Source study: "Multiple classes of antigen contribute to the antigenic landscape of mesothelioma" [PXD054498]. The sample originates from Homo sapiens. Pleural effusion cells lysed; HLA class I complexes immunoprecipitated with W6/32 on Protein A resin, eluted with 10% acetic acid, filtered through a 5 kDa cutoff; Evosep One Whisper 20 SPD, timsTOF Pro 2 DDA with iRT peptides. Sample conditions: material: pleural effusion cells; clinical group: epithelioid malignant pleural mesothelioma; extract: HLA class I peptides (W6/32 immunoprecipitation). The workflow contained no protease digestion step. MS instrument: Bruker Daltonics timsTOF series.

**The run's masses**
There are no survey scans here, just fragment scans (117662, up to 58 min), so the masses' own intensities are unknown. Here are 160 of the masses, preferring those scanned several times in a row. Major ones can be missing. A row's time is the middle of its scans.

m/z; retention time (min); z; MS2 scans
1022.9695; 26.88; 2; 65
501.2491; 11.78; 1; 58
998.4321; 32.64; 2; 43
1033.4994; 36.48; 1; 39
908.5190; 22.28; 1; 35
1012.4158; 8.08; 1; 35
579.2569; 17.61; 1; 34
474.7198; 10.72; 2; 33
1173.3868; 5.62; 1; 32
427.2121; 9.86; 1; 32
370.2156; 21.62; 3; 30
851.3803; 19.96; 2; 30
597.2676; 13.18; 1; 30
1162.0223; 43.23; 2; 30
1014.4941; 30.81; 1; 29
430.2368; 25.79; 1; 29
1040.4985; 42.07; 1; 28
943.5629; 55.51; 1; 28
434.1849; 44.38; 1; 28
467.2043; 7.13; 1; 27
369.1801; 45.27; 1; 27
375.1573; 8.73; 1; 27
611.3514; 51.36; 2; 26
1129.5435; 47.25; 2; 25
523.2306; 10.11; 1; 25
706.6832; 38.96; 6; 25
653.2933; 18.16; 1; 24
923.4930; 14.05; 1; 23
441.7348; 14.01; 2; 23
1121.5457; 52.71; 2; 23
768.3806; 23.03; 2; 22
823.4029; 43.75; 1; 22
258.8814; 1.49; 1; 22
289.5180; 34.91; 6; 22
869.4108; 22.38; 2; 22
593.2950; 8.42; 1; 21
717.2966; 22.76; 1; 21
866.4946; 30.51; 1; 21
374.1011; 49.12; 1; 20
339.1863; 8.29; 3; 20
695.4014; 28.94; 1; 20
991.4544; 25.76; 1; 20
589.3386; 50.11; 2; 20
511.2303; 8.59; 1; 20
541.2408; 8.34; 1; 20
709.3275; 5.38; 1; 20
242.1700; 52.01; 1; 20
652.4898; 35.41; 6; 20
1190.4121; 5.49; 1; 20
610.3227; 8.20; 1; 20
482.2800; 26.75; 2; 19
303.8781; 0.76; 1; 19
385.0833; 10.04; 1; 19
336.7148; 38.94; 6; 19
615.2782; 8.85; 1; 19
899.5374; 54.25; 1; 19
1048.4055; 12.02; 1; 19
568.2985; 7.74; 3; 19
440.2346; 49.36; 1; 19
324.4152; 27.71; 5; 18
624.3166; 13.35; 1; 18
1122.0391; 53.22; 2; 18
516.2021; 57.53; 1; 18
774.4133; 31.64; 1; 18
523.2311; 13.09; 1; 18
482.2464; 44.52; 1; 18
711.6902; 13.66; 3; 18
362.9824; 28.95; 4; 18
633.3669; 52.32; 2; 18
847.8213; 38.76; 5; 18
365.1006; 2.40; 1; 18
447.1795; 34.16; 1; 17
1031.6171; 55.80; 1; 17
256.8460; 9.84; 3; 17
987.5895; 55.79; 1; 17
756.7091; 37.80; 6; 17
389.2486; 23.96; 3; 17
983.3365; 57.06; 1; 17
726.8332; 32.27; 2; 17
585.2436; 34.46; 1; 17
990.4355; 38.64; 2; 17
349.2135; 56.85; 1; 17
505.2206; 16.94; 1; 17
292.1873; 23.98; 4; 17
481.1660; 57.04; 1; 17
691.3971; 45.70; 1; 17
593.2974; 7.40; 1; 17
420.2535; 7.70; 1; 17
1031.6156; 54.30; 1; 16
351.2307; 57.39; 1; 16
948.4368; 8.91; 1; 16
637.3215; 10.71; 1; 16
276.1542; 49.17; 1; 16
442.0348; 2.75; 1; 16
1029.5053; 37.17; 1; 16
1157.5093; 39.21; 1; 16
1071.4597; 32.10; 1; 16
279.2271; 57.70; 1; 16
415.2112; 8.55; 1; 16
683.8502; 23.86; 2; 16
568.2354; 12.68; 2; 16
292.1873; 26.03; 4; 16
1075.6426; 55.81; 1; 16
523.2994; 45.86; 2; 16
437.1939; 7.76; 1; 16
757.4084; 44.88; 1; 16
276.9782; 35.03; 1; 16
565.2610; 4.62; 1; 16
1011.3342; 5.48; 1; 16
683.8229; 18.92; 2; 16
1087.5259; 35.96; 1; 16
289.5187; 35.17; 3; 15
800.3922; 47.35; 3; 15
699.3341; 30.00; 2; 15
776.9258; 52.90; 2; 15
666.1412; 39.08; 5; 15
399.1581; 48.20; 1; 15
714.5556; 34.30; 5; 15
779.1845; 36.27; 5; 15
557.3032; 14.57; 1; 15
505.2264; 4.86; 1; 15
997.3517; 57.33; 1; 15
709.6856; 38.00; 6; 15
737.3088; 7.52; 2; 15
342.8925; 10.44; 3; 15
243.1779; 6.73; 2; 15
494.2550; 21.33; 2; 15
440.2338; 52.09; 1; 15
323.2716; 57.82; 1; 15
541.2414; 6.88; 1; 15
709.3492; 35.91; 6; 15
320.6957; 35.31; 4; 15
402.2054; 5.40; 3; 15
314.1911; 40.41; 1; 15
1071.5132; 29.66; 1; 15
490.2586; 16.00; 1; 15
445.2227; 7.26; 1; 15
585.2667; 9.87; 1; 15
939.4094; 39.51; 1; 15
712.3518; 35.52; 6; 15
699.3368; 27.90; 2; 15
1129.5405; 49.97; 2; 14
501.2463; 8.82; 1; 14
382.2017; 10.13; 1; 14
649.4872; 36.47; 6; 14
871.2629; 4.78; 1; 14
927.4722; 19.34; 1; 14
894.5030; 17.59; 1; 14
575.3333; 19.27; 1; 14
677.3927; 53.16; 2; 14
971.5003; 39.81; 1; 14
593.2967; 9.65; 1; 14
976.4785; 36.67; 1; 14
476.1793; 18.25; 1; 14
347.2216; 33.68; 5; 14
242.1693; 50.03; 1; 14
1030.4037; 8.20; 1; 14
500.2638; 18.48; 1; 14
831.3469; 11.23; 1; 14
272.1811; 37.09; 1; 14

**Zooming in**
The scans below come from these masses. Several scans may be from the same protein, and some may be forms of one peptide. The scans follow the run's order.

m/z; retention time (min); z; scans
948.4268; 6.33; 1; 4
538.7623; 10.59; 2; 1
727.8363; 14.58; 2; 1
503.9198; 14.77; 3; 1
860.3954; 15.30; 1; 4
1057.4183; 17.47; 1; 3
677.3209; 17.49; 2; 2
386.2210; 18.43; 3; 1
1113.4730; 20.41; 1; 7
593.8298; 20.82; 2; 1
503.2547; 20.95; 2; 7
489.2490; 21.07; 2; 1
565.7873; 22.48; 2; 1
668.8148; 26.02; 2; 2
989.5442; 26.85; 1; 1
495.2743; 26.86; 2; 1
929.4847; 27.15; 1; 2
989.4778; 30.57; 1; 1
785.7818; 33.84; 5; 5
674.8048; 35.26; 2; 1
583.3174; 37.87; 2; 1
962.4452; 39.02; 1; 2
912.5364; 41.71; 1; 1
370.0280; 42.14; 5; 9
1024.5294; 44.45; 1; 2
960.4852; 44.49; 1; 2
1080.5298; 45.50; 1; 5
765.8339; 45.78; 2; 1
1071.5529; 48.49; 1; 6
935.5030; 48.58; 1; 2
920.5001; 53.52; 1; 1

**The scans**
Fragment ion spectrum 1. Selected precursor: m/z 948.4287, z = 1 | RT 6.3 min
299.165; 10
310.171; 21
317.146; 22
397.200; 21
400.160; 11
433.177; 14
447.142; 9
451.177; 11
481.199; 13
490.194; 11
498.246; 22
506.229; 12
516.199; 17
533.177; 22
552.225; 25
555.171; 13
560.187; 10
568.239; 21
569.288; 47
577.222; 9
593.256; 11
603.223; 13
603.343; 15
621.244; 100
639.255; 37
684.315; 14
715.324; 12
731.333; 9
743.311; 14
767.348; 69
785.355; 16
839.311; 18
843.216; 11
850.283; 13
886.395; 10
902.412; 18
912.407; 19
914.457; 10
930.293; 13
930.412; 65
Assignment: YTDATSKY
Conf.: almost certain
Protein: DnaJ homolog subfamily C member 3 (DNAJC3, Q13217)
Peak labels: {"b6-H2O": 621.244, "b7": 767.348, "precursor-H2O": 930.412, "y5": 569.288, "b6": 639.255, "b5": 552.225, "y4": 498.246, "y2": 310.171, "y3": 397.200, "y7": 785.355, "b4-H2O": 433.177, "y6": 684.315, "b4": 451.177}

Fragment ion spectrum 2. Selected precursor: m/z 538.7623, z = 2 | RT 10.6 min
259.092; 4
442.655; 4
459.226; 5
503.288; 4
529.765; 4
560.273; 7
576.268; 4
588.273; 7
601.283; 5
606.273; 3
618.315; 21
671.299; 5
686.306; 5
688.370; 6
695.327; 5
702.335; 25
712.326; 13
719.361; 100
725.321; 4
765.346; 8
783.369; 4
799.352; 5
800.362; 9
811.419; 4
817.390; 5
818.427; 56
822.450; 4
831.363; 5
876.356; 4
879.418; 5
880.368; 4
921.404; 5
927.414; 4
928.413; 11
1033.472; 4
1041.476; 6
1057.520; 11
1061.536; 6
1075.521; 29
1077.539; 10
Assignment: EEVTDRSQL
Conf.: almost certain
Protein: Interferon regulatory factor 8 (IRF8, Q02556)
Peak labels: {"y6": 719.361, "y7": 818.427, "y6-NH3": 702.335, "y5": 618.315, "b6-H2O": 712.326, "b7-H2O": 799.352, "y5-NH3": 601.283, "y4": 503.288, "b8-H2O": 927.414, "b2": 259.092}

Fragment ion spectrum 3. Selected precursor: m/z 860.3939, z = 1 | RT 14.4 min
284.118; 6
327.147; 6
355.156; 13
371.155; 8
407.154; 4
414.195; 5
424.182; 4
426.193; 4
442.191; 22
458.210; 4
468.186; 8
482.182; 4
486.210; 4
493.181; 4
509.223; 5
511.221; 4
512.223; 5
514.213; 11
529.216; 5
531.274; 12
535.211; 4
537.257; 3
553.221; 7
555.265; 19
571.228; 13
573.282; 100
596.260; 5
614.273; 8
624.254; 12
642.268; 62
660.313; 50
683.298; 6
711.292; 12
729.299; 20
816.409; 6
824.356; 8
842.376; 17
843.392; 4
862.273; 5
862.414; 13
Assignment: AESPEGASL
Conf.: highly likely
Alternatives: AESPGAESL - less likely
Protein: Transcription factor SOX-11 (SOX11, P35716)
Peak labels (top candidate): {"y6": 573.282, "b7": 642.268, "y7": 660.313, "int(PEGAS)": 442.191, "b8": 729.299, "precursor-H2O": 842.376, "int(PEGA)": 355.156, "b6": 571.228, "b8-H2O": 711.292, "b7-H2O": 624.254, "b5": 514.213, "a7": 614.273, "int(SPEG)": 371.155, "b6-H2O": 553.221, "int(PEG)": 284.118, "precursor-H2O 13C": 843.392, "a5": 486.210}

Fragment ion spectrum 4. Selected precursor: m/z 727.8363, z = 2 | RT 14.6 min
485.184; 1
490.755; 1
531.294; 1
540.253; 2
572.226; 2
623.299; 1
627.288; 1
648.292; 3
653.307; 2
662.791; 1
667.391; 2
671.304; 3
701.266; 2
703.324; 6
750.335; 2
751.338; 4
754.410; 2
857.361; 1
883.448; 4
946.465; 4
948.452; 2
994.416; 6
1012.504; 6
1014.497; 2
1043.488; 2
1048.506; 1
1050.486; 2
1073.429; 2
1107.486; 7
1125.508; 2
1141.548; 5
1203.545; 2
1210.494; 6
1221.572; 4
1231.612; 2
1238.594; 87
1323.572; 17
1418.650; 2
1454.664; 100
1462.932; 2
Assignment: SEPEEESERHIL
Conf.: almost certain
Protein: E3 ubiquitin-protein ligase RNF213 (RNF213, Q63HN8)
Peak labels: {"precursor": 1454.664, "y10": 1238.594, "b11": 1323.572, "b10": 1210.494, "y8": 1012.504, "y9": 1141.548, "y10-NH3": 1221.572, "y7": 883.448, "y6": 754.410, "y5": 667.391, "b5": 572.226, "b11-H2O++": 653.307, "b9": 1073.429, "b6": 701.266, "int(EPEE)": 485.184}

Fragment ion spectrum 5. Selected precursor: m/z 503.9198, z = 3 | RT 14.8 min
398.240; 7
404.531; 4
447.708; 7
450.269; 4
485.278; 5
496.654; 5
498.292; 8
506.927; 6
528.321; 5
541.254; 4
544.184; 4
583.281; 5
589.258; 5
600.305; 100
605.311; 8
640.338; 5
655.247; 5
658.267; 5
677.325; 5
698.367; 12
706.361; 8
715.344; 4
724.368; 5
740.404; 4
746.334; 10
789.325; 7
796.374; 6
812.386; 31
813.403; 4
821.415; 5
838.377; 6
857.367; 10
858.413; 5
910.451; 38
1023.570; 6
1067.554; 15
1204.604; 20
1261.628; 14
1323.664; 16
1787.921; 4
Assignment: RQISDPDVRHTW
Conf.: almost certain
Protein: Plexin-A3 (PLXNA3, P51805)
Peak labels: {"b5": 600.305, "y7": 910.451, "b7": 812.386, "b10": 1204.604, "b9": 1067.554, "y5": 698.367, "int(PDVRH)": 605.311, "int(PDVRHT)": 706.361, "b3": 398.240, "b8-NH3++": 447.708, "y6-NH3": 796.374, "b5-NH3": 583.281, "y11++": 677.325, "b4": 485.278, "y6": 813.403}

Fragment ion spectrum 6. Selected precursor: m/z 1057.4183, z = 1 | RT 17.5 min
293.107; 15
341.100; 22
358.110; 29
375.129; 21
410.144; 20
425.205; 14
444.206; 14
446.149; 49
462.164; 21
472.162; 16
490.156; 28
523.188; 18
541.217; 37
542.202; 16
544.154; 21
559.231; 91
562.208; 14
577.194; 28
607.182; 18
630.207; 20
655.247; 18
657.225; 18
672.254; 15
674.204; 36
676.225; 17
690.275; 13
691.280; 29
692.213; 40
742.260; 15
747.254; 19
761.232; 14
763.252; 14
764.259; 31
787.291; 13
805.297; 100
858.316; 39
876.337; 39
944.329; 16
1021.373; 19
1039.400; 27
Assignment: ISDQDMDAY
Conf.: highly likely
Protein: Plexin-A3 (PLXNA3, P51805)
Peak labels: {"b7": 805.297, "b5": 559.231, "int(SDQD)": 446.149, "b8-H2O": 858.316, "b8": 876.337, "b5-H2O": 541.217, "int(DQDM)": 490.156, "precursor-H2O": 1039.400, "int(QDM)": 375.129, "b5-NH3": 542.202, "y8": 944.329, "b6-H2O": 672.254, "y6": 742.260, "b4": 444.206, "b6": 690.275, "b7-H2O": 787.291}

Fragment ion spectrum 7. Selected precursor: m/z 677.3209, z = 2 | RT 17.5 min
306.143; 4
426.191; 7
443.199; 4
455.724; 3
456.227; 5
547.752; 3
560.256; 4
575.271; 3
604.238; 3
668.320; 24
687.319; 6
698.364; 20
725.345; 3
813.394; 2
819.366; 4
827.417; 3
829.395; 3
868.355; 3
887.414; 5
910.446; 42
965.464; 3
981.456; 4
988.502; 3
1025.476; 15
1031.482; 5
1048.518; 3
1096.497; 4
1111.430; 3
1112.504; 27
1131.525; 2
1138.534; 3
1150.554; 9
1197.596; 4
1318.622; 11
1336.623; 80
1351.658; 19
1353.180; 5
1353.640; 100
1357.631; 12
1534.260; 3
Against scan 5, this peptide measures about 156.11 Da lighter. Recurring here: that scan's y5, y6 and y7.
Assignment: QISDPDVRHTW
Conf.: almost certain
Protein: Plexin-A3 (PLXNA3, P51805)
Peak labels: {"precursor": 1353.640, "y7": 910.446, "y9": 1112.504, "precursor-H2O++": 668.320, "y5": 698.364, "y8": 1025.476, "b4-H2O": 426.191, "b9-NH3": 1031.482, "b8++": 456.227, "y2": 306.143, "y3": 443.199, "b10++": 575.271, "b9": 1048.518, "y9-H2O++": 547.752, "y7++": 455.724, "y6": 813.394, "b10-H2O": 1131.525}

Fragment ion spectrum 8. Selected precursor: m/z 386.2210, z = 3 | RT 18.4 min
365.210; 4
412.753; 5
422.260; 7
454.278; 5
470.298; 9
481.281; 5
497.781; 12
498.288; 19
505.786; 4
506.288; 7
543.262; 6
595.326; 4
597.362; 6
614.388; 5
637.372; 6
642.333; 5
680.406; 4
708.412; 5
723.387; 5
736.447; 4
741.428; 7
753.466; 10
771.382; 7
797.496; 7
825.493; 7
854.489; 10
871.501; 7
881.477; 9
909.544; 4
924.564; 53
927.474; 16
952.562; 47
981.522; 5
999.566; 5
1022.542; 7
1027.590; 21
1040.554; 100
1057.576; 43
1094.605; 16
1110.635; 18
Assignment: VIREVRAQW
Conf.: almost certain
Protein: E3 ubiquitin-protein ligase RNF213 (RNF213, Q63HN8)
Peak labels: {"y8-NH3": 1040.554, "a8": 924.564, "b8": 952.562, "y8": 1057.576, "b4": 498.288, "y7-NH3": 927.474, "b6": 753.466, "a4": 470.298, "y6-NH3": 771.382, "b5": 597.362, "y4-NH3": 543.262, "b4-NH3": 481.281, "b7++": 412.753, "y5-NH3": 642.333, "b6-NH3": 736.447}

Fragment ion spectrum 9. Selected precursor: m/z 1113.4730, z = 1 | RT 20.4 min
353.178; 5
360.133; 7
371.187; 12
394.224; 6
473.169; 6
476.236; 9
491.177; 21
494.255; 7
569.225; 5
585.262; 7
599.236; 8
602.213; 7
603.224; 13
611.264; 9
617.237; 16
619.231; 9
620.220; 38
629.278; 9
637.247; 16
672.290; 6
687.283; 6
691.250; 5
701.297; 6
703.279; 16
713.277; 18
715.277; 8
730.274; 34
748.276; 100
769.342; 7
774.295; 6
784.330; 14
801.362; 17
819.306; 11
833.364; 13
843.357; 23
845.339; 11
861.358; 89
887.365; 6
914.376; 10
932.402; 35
Assignment: MTEEEQIAY
Conf.: almost certain
Protein: 26S proteasome non-ATPase regulatory subunit 4 (PSMD4, P55036)
Peak labels: {"b6": 748.276, "b7": 861.358, "b5": 620.220, "b8": 932.402, "b6-H2O": 730.274, "b7-H2O": 843.357, "b4": 491.177, "a7": 833.364, "int(EQI)": 371.187, "b8-H2O": 914.376, "int(TEE)": 360.133, "b5-H2O": 602.213, "y4": 494.255, "b4-H2O": 473.169, "int(EQI-H2O)": 353.178}

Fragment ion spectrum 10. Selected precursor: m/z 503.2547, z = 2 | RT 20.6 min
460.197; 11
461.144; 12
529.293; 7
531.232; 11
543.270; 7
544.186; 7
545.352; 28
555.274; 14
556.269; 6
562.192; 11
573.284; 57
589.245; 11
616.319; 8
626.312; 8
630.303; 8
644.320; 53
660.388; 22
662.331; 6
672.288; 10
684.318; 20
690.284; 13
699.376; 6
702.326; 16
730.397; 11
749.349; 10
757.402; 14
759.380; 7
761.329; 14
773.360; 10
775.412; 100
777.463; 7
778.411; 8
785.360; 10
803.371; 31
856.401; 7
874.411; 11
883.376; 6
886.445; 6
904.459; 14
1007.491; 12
Assignment: TEDDTKIAL
Conf.: almost certain
Protein: Plexin domain-containing protein 2 (PLXDC2, Q6UX71)
Peak labels: {"y7": 775.412, "b7": 803.371, "y5": 545.352, "y6": 660.388, "y7-H2O": 757.402, "y8": 904.459, "b6": 690.284, "b4": 461.144, "int(DDTK)": 460.197, "b5": 562.192, "b8": 874.411, "b6-H2O": 672.288, "b7-H2O": 785.360, "b5-H2O": 544.186, "b8-H2O": 856.401, "y8-H2O": 886.445}

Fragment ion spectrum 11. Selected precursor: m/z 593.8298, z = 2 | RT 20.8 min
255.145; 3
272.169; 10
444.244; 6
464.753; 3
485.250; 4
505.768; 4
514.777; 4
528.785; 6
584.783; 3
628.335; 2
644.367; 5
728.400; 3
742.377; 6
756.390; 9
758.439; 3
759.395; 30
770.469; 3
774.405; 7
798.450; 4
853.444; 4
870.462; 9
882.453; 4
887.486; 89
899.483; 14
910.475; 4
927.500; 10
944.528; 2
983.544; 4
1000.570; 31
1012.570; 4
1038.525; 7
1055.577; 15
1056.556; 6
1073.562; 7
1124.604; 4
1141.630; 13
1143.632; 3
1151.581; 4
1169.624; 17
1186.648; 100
Assignment: WIKDRVEQI
Conf.: almost certain
Protein: E3 ubiquitin-protein ligase RNF213 (RNF213, Q63HN8)
Peak labels: {"precursor": 1186.648, "y7": 887.486, "y8": 1000.570, "y6": 759.395, "b7": 927.500, "a2": 272.169, "y7-NH3": 870.462, "b8-NH3": 1038.525, "y6-NH3": 742.377, "y7++": 444.244, "y5": 644.367, "b7-NH3": 910.475, "b6": 798.450, "y8-NH3": 983.544, "a6": 770.469}

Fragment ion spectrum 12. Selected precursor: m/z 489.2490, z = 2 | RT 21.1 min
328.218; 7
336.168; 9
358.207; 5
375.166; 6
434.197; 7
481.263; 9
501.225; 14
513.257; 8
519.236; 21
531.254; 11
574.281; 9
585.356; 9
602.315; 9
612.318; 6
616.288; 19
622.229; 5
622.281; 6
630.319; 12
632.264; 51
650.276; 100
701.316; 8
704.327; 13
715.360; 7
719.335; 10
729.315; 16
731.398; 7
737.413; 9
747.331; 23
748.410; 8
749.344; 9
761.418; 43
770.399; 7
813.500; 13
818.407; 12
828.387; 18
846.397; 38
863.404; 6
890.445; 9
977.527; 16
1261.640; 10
Assignment: SESKSMPVL
Conf.: almost certain
Protein: Shootin-1 (SHTN1, A0MZ66)
Peak labels: {"b6": 650.276, "b6-H2O": 632.264, "y7": 761.418, "b8": 846.397, "b7": 747.331, "b5": 519.236, "b8-H2O": 828.387, "b7-H2O": 729.315, "b5-H2O": 501.225, "a8": 818.407, "a7": 719.335, "y8": 890.445, "y3": 328.218, "int(SKSM)": 434.197, "a6": 622.281}

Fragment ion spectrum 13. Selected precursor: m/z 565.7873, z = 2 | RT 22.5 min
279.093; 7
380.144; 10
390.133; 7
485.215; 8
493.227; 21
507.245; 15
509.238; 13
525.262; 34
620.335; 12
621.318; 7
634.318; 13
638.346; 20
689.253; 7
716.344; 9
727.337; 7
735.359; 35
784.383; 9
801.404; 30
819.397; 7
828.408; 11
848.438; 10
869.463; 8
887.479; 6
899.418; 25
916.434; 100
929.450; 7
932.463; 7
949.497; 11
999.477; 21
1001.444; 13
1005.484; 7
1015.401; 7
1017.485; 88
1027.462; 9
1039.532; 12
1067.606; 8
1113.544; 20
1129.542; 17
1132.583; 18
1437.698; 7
Assignment: LTDYLKNTY
Conf.: almost certain
Protein: Dipeptidyl peptidase 4 (DPP4, P27487)
Peak labels: {"y7": 916.434, "y8": 1017.485, "y4": 525.262, "y6": 801.404, "y7-NH3": 899.418, "b4": 493.227, "y8-H2O": 999.477, "y5": 638.346, "y4-H2O": 507.245, "y8++": 509.238, "y5-H2O": 620.335, "b8": 949.497, "b7": 848.438, "y3-NH3": 380.144, "y6-NH3": 784.383, "b8-NH3": 932.463, "int(DY)": 279.093, "y5-NH3": 621.318}

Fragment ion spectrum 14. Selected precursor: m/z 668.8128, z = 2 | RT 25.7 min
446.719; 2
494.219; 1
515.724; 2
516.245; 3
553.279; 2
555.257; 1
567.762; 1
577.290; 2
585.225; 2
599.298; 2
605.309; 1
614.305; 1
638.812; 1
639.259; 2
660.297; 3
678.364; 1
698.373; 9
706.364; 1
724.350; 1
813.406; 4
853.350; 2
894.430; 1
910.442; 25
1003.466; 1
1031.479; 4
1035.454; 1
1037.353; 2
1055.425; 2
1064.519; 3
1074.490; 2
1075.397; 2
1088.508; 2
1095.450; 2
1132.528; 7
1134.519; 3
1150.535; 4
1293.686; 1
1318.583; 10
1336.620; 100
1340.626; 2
Relative to scan 7, the neutral mass is about 17.02 Da lighter. Shared peaks include scan 7's y5, y6 and y7. Moved by the same mass: scan 7's b9 to 1031.479.
Assignment: (-17.03)-QISDPDVRHTW
Conf.: almost certain
Protein: Plexin-A3 (PLXNA3, P51805)
Peak labels: {"precursor": 1336.620, "y7": 910.442, "y5": 698.373, "b10": 1132.528, "y6": 813.406, "b9": 1031.479, "precursor-NH3++": 660.297, "b9++": 516.245, "y4": 599.298, "y7-H2O++": 446.719, "y9-NH3": 1095.450, "b6": 639.259, "b8": 894.430, "int(PDVRH)": 605.309, "int(PDVRHT)": 706.364}

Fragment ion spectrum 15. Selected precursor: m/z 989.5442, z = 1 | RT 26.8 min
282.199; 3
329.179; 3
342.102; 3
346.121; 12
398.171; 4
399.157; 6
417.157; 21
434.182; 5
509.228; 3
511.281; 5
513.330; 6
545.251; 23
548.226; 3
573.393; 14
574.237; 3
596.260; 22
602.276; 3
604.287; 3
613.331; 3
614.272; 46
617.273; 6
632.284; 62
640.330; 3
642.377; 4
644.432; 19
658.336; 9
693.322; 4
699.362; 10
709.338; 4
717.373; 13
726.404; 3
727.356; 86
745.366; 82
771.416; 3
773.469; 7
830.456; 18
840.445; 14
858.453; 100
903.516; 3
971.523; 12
Assignment: SEEAKSILL
Conf.: almost certain
Protein: E3 ubiquitin-protein ligase RNF213 (RNF213, Q63HN8)
Peak labels: {"b8": 858.453, "b7-H2O": 727.356, "b7": 745.366, "b6": 632.284, "b6-H2O": 614.272, "b5": 545.251, "b4": 417.157, "y6": 644.432, "a8": 830.456, "y5": 573.393, "b8-H2O": 840.445, "a7": 717.373, "b3": 346.121, "precursor-H2O": 971.523, "y7": 773.469, "a6": 604.287, "int(EAK)": 329.179}

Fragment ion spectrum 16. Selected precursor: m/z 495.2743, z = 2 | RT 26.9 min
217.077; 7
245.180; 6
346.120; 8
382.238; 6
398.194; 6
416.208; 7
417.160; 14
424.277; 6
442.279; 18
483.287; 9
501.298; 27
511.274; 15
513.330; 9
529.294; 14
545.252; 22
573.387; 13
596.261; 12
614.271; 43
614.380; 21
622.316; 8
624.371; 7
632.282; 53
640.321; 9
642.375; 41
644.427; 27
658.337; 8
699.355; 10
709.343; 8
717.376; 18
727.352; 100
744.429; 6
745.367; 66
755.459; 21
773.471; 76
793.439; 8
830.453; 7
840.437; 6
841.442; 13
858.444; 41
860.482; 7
Same neutral mass as scan 15, in a different charge state and at about the same time. Shared peaks include that scan's b4, b5, b6, b7, b8, y5, y6 and y7.
Assignment: SEEAKSILL
Conf.: almost certain
Protein: E3 ubiquitin-protein ligase RNF213 (RNF213, Q63HN8)
Peak labels: {"b7-H2O": 727.352, "y7": 773.471, "b7": 745.367, "b6": 632.282, "b6-H2O": 614.271, "b8": 858.444, "y6": 644.427, "b5": 545.252, "y7-H2O": 755.459, "a7": 717.376, "b4": 417.160, "y5": 573.387, "b3": 346.120, "b2": 217.077, "a8": 830.453, "int(EAKS)": 416.208, "b8-H2O": 840.437, "y2": 245.180}

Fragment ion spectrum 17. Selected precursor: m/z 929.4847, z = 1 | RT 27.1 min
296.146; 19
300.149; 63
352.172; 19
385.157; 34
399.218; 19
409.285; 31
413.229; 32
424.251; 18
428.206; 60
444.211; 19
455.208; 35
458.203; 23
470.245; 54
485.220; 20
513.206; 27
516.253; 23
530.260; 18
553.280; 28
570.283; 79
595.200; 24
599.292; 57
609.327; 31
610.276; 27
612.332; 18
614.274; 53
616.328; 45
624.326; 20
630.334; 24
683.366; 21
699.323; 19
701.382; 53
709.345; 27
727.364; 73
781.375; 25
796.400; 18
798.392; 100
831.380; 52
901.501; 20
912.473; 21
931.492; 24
Assignment: VEALGEQAL
Conf.: almost certain
Protein: Transmembrane protein 245 (TMEM245, Q9H330)
Peak labels: {"b8": 798.392, "b7": 727.364, "b3": 300.149, "int(LGEQ)": 428.206, "b6": 599.292, "b5": 470.245, "y7": 701.382, "b4": 413.229, "b7-H2O": 709.345, "b8-NH3": 781.375, "y6": 630.334, "precursor-NH3": 912.473, "y7-H2O": 683.366, "y6-H2O": 612.332}

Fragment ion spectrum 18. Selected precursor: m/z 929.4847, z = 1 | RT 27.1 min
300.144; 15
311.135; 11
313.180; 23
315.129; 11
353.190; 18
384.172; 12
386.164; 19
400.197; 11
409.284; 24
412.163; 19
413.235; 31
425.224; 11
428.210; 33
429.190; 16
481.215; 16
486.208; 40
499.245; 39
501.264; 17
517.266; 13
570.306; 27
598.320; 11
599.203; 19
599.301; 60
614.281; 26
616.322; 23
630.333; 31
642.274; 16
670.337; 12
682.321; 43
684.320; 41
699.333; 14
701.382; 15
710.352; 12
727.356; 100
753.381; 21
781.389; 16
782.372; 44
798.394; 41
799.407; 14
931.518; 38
Same precursor as scan 17 and at about the same time. Recurring here: scan 17's b3, b4, b6, b7, b8, y6 and y7.
Assignment: VEALGEQAL
Conf.: highly likely
Alternatives: VEALQEQL - less likely
Protein: Transmembrane protein 245 (TMEM245, Q9H330)
Peak labels (top candidate): {"b7": 727.356, "b6": 599.301, "b8": 798.394, "y5-H2O": 499.245, "int(LGEQ)": 428.210, "y6": 630.333, "b4": 413.235, "y3-H2O": 313.180, "int(GEQA)": 386.164, "b8-NH3": 781.389, "y7": 701.382, "b3": 300.144, "b8 13C": 799.407, "y5": 517.266, "b7-NH3": 710.352, "int(GEQ)": 315.129}

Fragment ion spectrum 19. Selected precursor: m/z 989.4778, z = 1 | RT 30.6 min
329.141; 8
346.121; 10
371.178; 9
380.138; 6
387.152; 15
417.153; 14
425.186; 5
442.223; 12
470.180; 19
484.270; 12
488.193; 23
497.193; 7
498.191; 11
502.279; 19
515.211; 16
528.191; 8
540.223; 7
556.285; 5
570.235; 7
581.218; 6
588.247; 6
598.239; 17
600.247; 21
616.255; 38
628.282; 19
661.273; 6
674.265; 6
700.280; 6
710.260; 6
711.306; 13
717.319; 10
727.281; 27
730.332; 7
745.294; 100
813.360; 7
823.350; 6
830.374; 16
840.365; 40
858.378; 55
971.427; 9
Assignment: TEDAAQELL
Conf.: almost certain
Protein: E3 ubiquitin-protein ligase RNF213 (RNF213, Q63HN8)
Peak labels: {"b7": 745.294, "b8": 858.378, "b8-H2O": 840.365, "b6": 616.255, "b7-H2O": 727.281, "b5": 488.193, "y4": 502.279, "b5-H2O": 470.180, "b6-H2O": 598.239, "a8": 830.374, "int(EDAA)": 387.152, "b4": 417.153, "y4-H2O": 484.270, "int(AQEL)": 442.223, "b3": 346.121, "int(AQE)": 329.141, "y5-NH3": 556.285}

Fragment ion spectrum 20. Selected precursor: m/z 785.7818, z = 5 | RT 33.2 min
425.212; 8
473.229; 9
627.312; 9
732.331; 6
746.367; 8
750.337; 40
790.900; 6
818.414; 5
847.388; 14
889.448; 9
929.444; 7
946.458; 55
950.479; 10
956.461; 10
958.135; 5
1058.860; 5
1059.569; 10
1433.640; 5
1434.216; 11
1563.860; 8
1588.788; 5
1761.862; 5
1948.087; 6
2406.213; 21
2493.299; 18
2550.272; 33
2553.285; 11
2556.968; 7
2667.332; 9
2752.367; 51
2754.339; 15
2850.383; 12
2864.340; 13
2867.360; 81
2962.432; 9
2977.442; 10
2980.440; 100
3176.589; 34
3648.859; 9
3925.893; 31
Assignment: no confident match

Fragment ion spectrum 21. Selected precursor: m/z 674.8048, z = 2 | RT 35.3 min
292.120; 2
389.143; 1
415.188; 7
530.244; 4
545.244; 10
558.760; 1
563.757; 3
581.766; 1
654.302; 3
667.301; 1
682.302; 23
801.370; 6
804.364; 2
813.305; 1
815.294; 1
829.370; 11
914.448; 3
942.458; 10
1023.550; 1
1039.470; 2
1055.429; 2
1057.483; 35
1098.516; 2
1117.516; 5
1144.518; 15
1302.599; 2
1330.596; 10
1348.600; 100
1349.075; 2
Assignment: RQMEHFLDSW
Conf.: almost certain
Protein: E3 ubiquitin-protein ligase RNF213 (RNF213, Q63HN8)
Peak labels: {"precursor": 1348.600, "b8": 1057.483, "b5": 682.302, "b9": 1144.518, "b6": 829.370, "b7": 942.458, "b4": 545.244, "b6++": 415.188, "a6": 801.370, "a5": 654.302, "b9-H2O++": 563.757, "a7": 914.448, "y6": 804.364, "y2": 292.120, "b8-H2O": 1039.470, "y3-H2O": 389.143, "y5": 667.301}

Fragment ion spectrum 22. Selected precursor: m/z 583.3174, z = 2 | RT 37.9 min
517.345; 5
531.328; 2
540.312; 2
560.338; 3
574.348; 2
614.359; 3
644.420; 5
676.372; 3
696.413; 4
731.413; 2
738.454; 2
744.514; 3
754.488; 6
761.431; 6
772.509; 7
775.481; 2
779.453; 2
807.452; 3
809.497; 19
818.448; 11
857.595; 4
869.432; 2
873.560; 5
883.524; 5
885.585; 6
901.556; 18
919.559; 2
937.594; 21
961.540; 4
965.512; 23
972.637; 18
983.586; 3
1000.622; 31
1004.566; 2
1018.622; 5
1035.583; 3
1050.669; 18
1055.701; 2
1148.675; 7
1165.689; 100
Assignment: SLFSLREKW
Conf.: highly likely
Protein: Sister chromatid cohesion protein DCC1 (DSCC1, Q9BVC3)
Peak labels: {"y7": 965.512, "y6": 818.448, "b8": 961.540, "y5": 731.413}
Likely also present: DLKLRKFVF (2+), giving y4 540.312, y5 696.413, b6 754.488, y6 809.497, b7 901.556, y7 937.594, b8 1000.622, y8 1050.669

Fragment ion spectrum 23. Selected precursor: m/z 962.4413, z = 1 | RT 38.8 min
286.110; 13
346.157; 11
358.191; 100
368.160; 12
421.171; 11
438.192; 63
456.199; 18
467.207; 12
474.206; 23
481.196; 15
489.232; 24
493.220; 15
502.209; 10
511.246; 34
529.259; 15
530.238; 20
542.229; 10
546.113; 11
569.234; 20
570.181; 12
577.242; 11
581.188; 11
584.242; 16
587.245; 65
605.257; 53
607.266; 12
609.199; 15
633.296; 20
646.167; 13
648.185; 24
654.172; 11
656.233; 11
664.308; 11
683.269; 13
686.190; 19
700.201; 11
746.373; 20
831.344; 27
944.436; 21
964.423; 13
Assignment: SELGSMPEL
Conf.: almost certain
Protein: Leucine--tRNA ligase, cytoplasmic (LARS1, Q9P2J5)
Peak labels: {"y3": 358.191, "b6-H2O": 587.245, "b6": 605.257, "b8": 831.344, "y4": 489.232, "b5": 474.206, "precursor-H2O": 944.436, "y7": 746.373, "y6": 633.296, "b5-H2O": 456.199}

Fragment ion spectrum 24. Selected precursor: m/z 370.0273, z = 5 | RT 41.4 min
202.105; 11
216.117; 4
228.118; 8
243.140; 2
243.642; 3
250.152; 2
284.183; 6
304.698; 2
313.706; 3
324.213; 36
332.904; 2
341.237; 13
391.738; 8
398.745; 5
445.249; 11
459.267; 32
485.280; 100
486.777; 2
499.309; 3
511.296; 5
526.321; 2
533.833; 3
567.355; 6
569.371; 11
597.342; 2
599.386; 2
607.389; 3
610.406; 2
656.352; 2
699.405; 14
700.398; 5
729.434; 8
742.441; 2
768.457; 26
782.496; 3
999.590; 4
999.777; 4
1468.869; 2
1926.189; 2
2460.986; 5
Assignment: unidentified

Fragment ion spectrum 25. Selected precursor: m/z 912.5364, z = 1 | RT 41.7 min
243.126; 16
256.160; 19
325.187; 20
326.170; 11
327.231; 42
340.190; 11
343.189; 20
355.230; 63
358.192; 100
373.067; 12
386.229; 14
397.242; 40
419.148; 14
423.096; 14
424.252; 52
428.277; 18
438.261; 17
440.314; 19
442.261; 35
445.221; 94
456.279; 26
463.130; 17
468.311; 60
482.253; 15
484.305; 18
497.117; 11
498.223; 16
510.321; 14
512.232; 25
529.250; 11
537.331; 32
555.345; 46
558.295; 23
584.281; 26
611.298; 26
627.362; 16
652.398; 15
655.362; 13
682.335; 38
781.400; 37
Assignment: IAAVISPEL
Conf.: almost certain
Protein: E3 ubiquitin-protein ligase RNF213 (RNF213, Q63HN8)
Peak labels: {"y3": 358.192, "y4": 445.221, "b4": 355.230, "b5": 468.311, "b6": 555.345, "a4": 327.231, "int(VISP)": 397.242, "b6-H2O": 537.331, "y5": 558.295, "b3": 256.160, "a5": 440.314, "y2-H2O": 243.126, "b7": 652.398}

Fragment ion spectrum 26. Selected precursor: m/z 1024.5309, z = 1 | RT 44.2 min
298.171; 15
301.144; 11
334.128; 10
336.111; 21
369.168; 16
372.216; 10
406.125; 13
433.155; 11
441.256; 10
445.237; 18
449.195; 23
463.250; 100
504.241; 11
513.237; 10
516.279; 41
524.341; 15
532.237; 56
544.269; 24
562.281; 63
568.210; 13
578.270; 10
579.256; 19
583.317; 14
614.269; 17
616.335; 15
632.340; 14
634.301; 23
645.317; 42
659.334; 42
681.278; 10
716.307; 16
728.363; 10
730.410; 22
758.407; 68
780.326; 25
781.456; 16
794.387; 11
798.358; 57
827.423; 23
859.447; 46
Assignment: IIYGDPVTF
Conf.: almost certain
Protein: E3 ubiquitin-protein ligase RNF213 (RNF213, Q63HN8)
Peak labels: {"y4": 463.250, "b7": 758.407, "b5": 562.281, "y7": 798.358, "b8": 859.447, "b6": 659.334, "b5-H2O": 544.269, "int(IYGD)": 449.195, "a7": 730.410, "int(YGD)": 336.111, "y4-H2O": 445.237, "int(GDPV)": 369.168, "int(PVT)": 298.171, "y5": 578.270}

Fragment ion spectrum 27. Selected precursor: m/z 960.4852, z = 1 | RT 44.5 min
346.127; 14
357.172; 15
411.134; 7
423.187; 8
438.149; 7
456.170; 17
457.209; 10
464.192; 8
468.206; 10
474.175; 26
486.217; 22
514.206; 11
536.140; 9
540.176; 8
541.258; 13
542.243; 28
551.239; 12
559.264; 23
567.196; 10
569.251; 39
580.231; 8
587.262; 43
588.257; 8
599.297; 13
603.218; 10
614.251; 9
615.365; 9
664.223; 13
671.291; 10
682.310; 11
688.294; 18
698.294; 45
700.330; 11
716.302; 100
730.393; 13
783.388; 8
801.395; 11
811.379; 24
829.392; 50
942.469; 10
Assignment: TEDAGLELL
Conf.: more likely than not
Alternatives: ETDGALEII - less likely; TEQDLELI - less likely
Protein: Transmembrane and coiled-coil domain-containing protein 6 (TMCO6, Q96DC7), if the peptide is right
Peak labels (top candidate): {"b7": 716.302, "b8": 829.392, "b7-H2O": 698.294, "b6": 587.262, "b6-H2O": 569.251, "b5": 474.175, "b8-H2O": 811.379, "a6": 559.264, "b5-H2O": 456.170, "int(DAGL)": 357.172, "b3": 346.127, "y7": 730.393, "a8": 801.395, "precursor-H2O": 942.469, "y6": 615.365, "b6 13C": 588.257}

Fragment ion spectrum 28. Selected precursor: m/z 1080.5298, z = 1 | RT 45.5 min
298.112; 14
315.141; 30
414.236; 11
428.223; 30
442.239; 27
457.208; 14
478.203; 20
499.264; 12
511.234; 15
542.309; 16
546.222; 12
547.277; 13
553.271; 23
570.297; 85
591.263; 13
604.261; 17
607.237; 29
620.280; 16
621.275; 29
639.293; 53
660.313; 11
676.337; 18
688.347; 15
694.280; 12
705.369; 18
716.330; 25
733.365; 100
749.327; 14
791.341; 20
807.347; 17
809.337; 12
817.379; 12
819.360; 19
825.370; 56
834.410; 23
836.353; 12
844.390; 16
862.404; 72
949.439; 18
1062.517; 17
Assignment: AAIWQYESL
Conf.: almost certain
Protein: Presenilin-associated rhomboid-like protein, mitochondrial (PARL, Q9H300)
Peak labels: {"b6": 733.365, "b5": 570.297, "b7": 862.404, "y6": 825.370, "y5": 639.293, "int(WQ)": 315.141, "int(IWQ)": 428.223, "int(WQYE)": 607.237, "y5-H2O": 621.275, "b4": 442.239, "b6-NH3": 716.330, "a7": 834.410, "b5-NH3": 553.271, "int(WQY)": 478.203, "a6": 705.369, "b8": 949.439, "precursor-H2O": 1062.517, "y6-H2O": 807.347, "a5": 542.309, "b7-H2O": 844.390, "y4": 511.234, "int(AIWQ)": 499.264}

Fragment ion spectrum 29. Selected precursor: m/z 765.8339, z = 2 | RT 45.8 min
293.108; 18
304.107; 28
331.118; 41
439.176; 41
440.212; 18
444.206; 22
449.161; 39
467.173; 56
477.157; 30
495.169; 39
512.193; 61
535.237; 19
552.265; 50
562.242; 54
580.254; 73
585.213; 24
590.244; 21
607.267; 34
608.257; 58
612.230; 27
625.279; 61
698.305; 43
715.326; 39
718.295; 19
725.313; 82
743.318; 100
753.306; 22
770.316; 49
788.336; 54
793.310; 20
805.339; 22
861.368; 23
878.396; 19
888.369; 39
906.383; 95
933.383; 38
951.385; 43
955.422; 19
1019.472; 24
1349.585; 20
Assignment: TSDYLYYISNEY
Conf.: almost certain
Protein: Dipeptidyl peptidase 4 (DPP4, P27487)
Peak labels: {"b6": 743.318, "b7": 906.383, "b6-H2O": 725.313, "b5": 580.254, "y5": 625.279, "y4": 512.193, "y5-NH3": 608.257, "b4": 467.173, "y6": 788.336, "b5-H2O": 562.242, "a5": 552.265, "y6-H2O": 770.316, "y7": 951.385, "a4": 439.176, "int(SNE)": 331.118, "b4-H2O": 449.161, "b7-H2O": 888.369, "y4-NH3": 495.169, "a6": 715.326, "y7-H2O": 933.383, "y5-H2O": 607.267, "b3": 304.107, "b8": 1019.472, "int(ISNE)": 444.206, "b11": 1349.585, "a7": 878.396, "y2-H2O": 293.108, "int(YLY)": 440.212}

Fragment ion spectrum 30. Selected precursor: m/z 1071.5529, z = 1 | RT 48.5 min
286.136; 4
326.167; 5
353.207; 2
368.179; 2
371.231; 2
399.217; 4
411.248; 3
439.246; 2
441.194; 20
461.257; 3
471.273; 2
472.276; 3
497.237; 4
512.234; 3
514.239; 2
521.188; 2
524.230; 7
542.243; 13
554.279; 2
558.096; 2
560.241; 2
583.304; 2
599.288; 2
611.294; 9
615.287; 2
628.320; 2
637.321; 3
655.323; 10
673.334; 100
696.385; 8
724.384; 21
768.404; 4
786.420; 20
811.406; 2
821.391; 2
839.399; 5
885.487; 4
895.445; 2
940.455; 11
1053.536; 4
Assignment: GEVLPDIDTL
Conf.: almost certain
Protein: Optineurin (OPTN, Q96CV9)
Peak labels: {"y6": 673.334, "b7": 724.384, "y7": 786.420, "int(PDID)": 441.194, "int(PDIDT)": 542.243, "b9": 940.455, "y6-H2O": 655.323, "b6": 611.294, "a7": 696.385, "b8": 839.399, "int(LPD)": 326.167, "y7-H2O": 768.404, "y8": 885.487, "b3": 286.136, "b4": 399.217, "precursor-H2O": 1053.536, "y4": 461.257, "a8": 811.406, "a6": 583.304, "b8-H2O": 821.391, "a4": 371.231, "int(EVLP)": 439.246}

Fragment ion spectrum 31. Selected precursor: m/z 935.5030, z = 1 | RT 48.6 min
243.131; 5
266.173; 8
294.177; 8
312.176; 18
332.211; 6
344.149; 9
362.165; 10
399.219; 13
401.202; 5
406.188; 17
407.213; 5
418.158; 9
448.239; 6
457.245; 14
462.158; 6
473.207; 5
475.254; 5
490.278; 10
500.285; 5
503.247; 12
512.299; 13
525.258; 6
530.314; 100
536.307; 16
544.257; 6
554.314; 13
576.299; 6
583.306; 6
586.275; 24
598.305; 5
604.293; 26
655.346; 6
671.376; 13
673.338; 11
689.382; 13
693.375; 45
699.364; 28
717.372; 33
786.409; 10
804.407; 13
Assignment: LEYPTISL
Conf.: almost certain
Protein: Methylosome subunit pICln (CLNS1A, P54105)
Peak labels: {"y5": 530.314, "y6": 693.375, "b6": 717.372, "b6-H2O": 699.364, "b5": 604.293, "b5-H2O": 586.275, "b3": 406.188, "int(PTIS)": 399.219, "b7": 804.407, "a6": 689.382, "y5-H2O": 512.299, "b4": 503.247, "int(YPT)": 362.165, "y3": 332.211, "a5": 576.299, "a4": 475.254, "b2": 243.131}

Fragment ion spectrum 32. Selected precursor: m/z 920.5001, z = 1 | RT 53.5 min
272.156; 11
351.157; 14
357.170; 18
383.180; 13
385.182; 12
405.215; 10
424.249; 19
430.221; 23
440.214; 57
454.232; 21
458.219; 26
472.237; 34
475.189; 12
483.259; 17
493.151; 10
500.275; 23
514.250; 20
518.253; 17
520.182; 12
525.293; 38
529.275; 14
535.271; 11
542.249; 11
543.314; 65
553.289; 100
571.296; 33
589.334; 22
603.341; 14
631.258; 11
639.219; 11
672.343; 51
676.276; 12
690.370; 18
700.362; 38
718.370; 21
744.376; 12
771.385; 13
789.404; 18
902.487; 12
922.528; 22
Assignment: AEVGTIFAL
Conf.: highly likely
Protein: TBC1 domain family member 20 (TBC1D20, Q96BZ9)
Peak labels: {"b6-H2O": 553.289, "a6": 543.314, "b5-H2O": 440.214, "b7-H2O": 700.362, "b6": 571.296, "b5": 458.219, "a5": 430.221, "b7": 718.370, "a7": 690.370, "b8": 789.404, "b4": 357.170, "y6-H2O": 603.341, "b8-H2O": 771.385, "precursor-H2O": 902.487, "a3": 272.156}

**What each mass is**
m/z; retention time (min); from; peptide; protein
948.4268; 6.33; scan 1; YTDATSKY; DNAJC3
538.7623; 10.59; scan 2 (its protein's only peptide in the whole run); EEVTDRSQL; IRF8 (rests on one peptide)
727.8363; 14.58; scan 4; SEPEEESERHIL; RNF213
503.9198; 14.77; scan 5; RQISDPDVRHTW; PLXNA3
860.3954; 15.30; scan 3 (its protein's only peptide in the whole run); AESPEGASL; SOX11 (rests on one peptide)
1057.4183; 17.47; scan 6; ISDQDMDAY; PLXNA3
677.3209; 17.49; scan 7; QISDPDVRHTW; PLXNA3
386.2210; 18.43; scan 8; VIREVRAQW; RNF213
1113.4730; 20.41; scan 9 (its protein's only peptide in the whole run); MTEEEQIAY; PSMD4 (rests on one peptide)
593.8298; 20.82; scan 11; WIKDRVEQI; RNF213
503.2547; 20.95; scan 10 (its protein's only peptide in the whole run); TEDDTKIAL; PLXDC2 (rests on one peptide)
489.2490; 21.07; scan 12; SESKSMPVL; SHTN1
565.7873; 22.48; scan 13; LTDYLKNTY; DPP4
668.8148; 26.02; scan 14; (-17.03)-QISDPDVRHTW; PLXNA3
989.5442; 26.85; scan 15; SEEAKSILL; RNF213
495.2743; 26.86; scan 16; SEEAKSILL; RNF213
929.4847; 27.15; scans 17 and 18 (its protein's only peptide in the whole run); VEALGEQAL; TMEM245 (rests on one peptide)
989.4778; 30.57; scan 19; TEDAAQELL; RNF213
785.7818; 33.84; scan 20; unassigned; -
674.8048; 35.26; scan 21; RQMEHFLDSW; RNF213
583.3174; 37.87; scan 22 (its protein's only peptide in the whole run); SLFSLREKW; DSCC1 (rests on one peptide)
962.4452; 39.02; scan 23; SELGSMPEL; LARS1
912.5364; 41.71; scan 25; IAAVISPEL; RNF213
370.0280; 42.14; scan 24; unassigned; -
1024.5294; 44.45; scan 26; IIYGDPVTF; RNF213
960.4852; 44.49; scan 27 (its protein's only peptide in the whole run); TEDAGLELL (uncertain); TMCO6, if the peptide is right (rests on one peptide)
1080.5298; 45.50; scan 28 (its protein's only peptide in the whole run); AAIWQYESL; PARL (rests on one peptide)
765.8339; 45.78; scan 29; TSDYLYYISNEY; DPP4
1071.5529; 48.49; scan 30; GEVLPDIDTL; OPTN
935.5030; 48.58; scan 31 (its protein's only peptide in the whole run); LEYPTISL; CLNS1A (rests on one peptide)
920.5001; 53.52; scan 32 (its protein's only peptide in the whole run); AEVGTIFAL; TBC1D20 (rests on one peptide)

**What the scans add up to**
- Scans 4, 8, 11, 15, 16, 19, 21, 25 and 26: 8 peptides of E3 ubiquitin-protein ligase RNF213 (RNF213, Q63HN8). These scans cover residues 234-242, 1258-1269, 1335-1343, 1678-1687, 3251-3259, 3912-3920, 4681-4689 and 4717-4725 of its 5207 residues.
- Scans 5, 6, 7 and 14: 3 peptides of Plexin-A3 (PLXNA3, P51805). These scans cover residues 1704-1715 and 1801-1809 of its 1871 residues.
- Scans 13 and 29: 2 peptides of Dipeptidyl peptidase 4 (DPP4, P27487). These scans cover residues 45-53 and 411-422 of its 766 residues.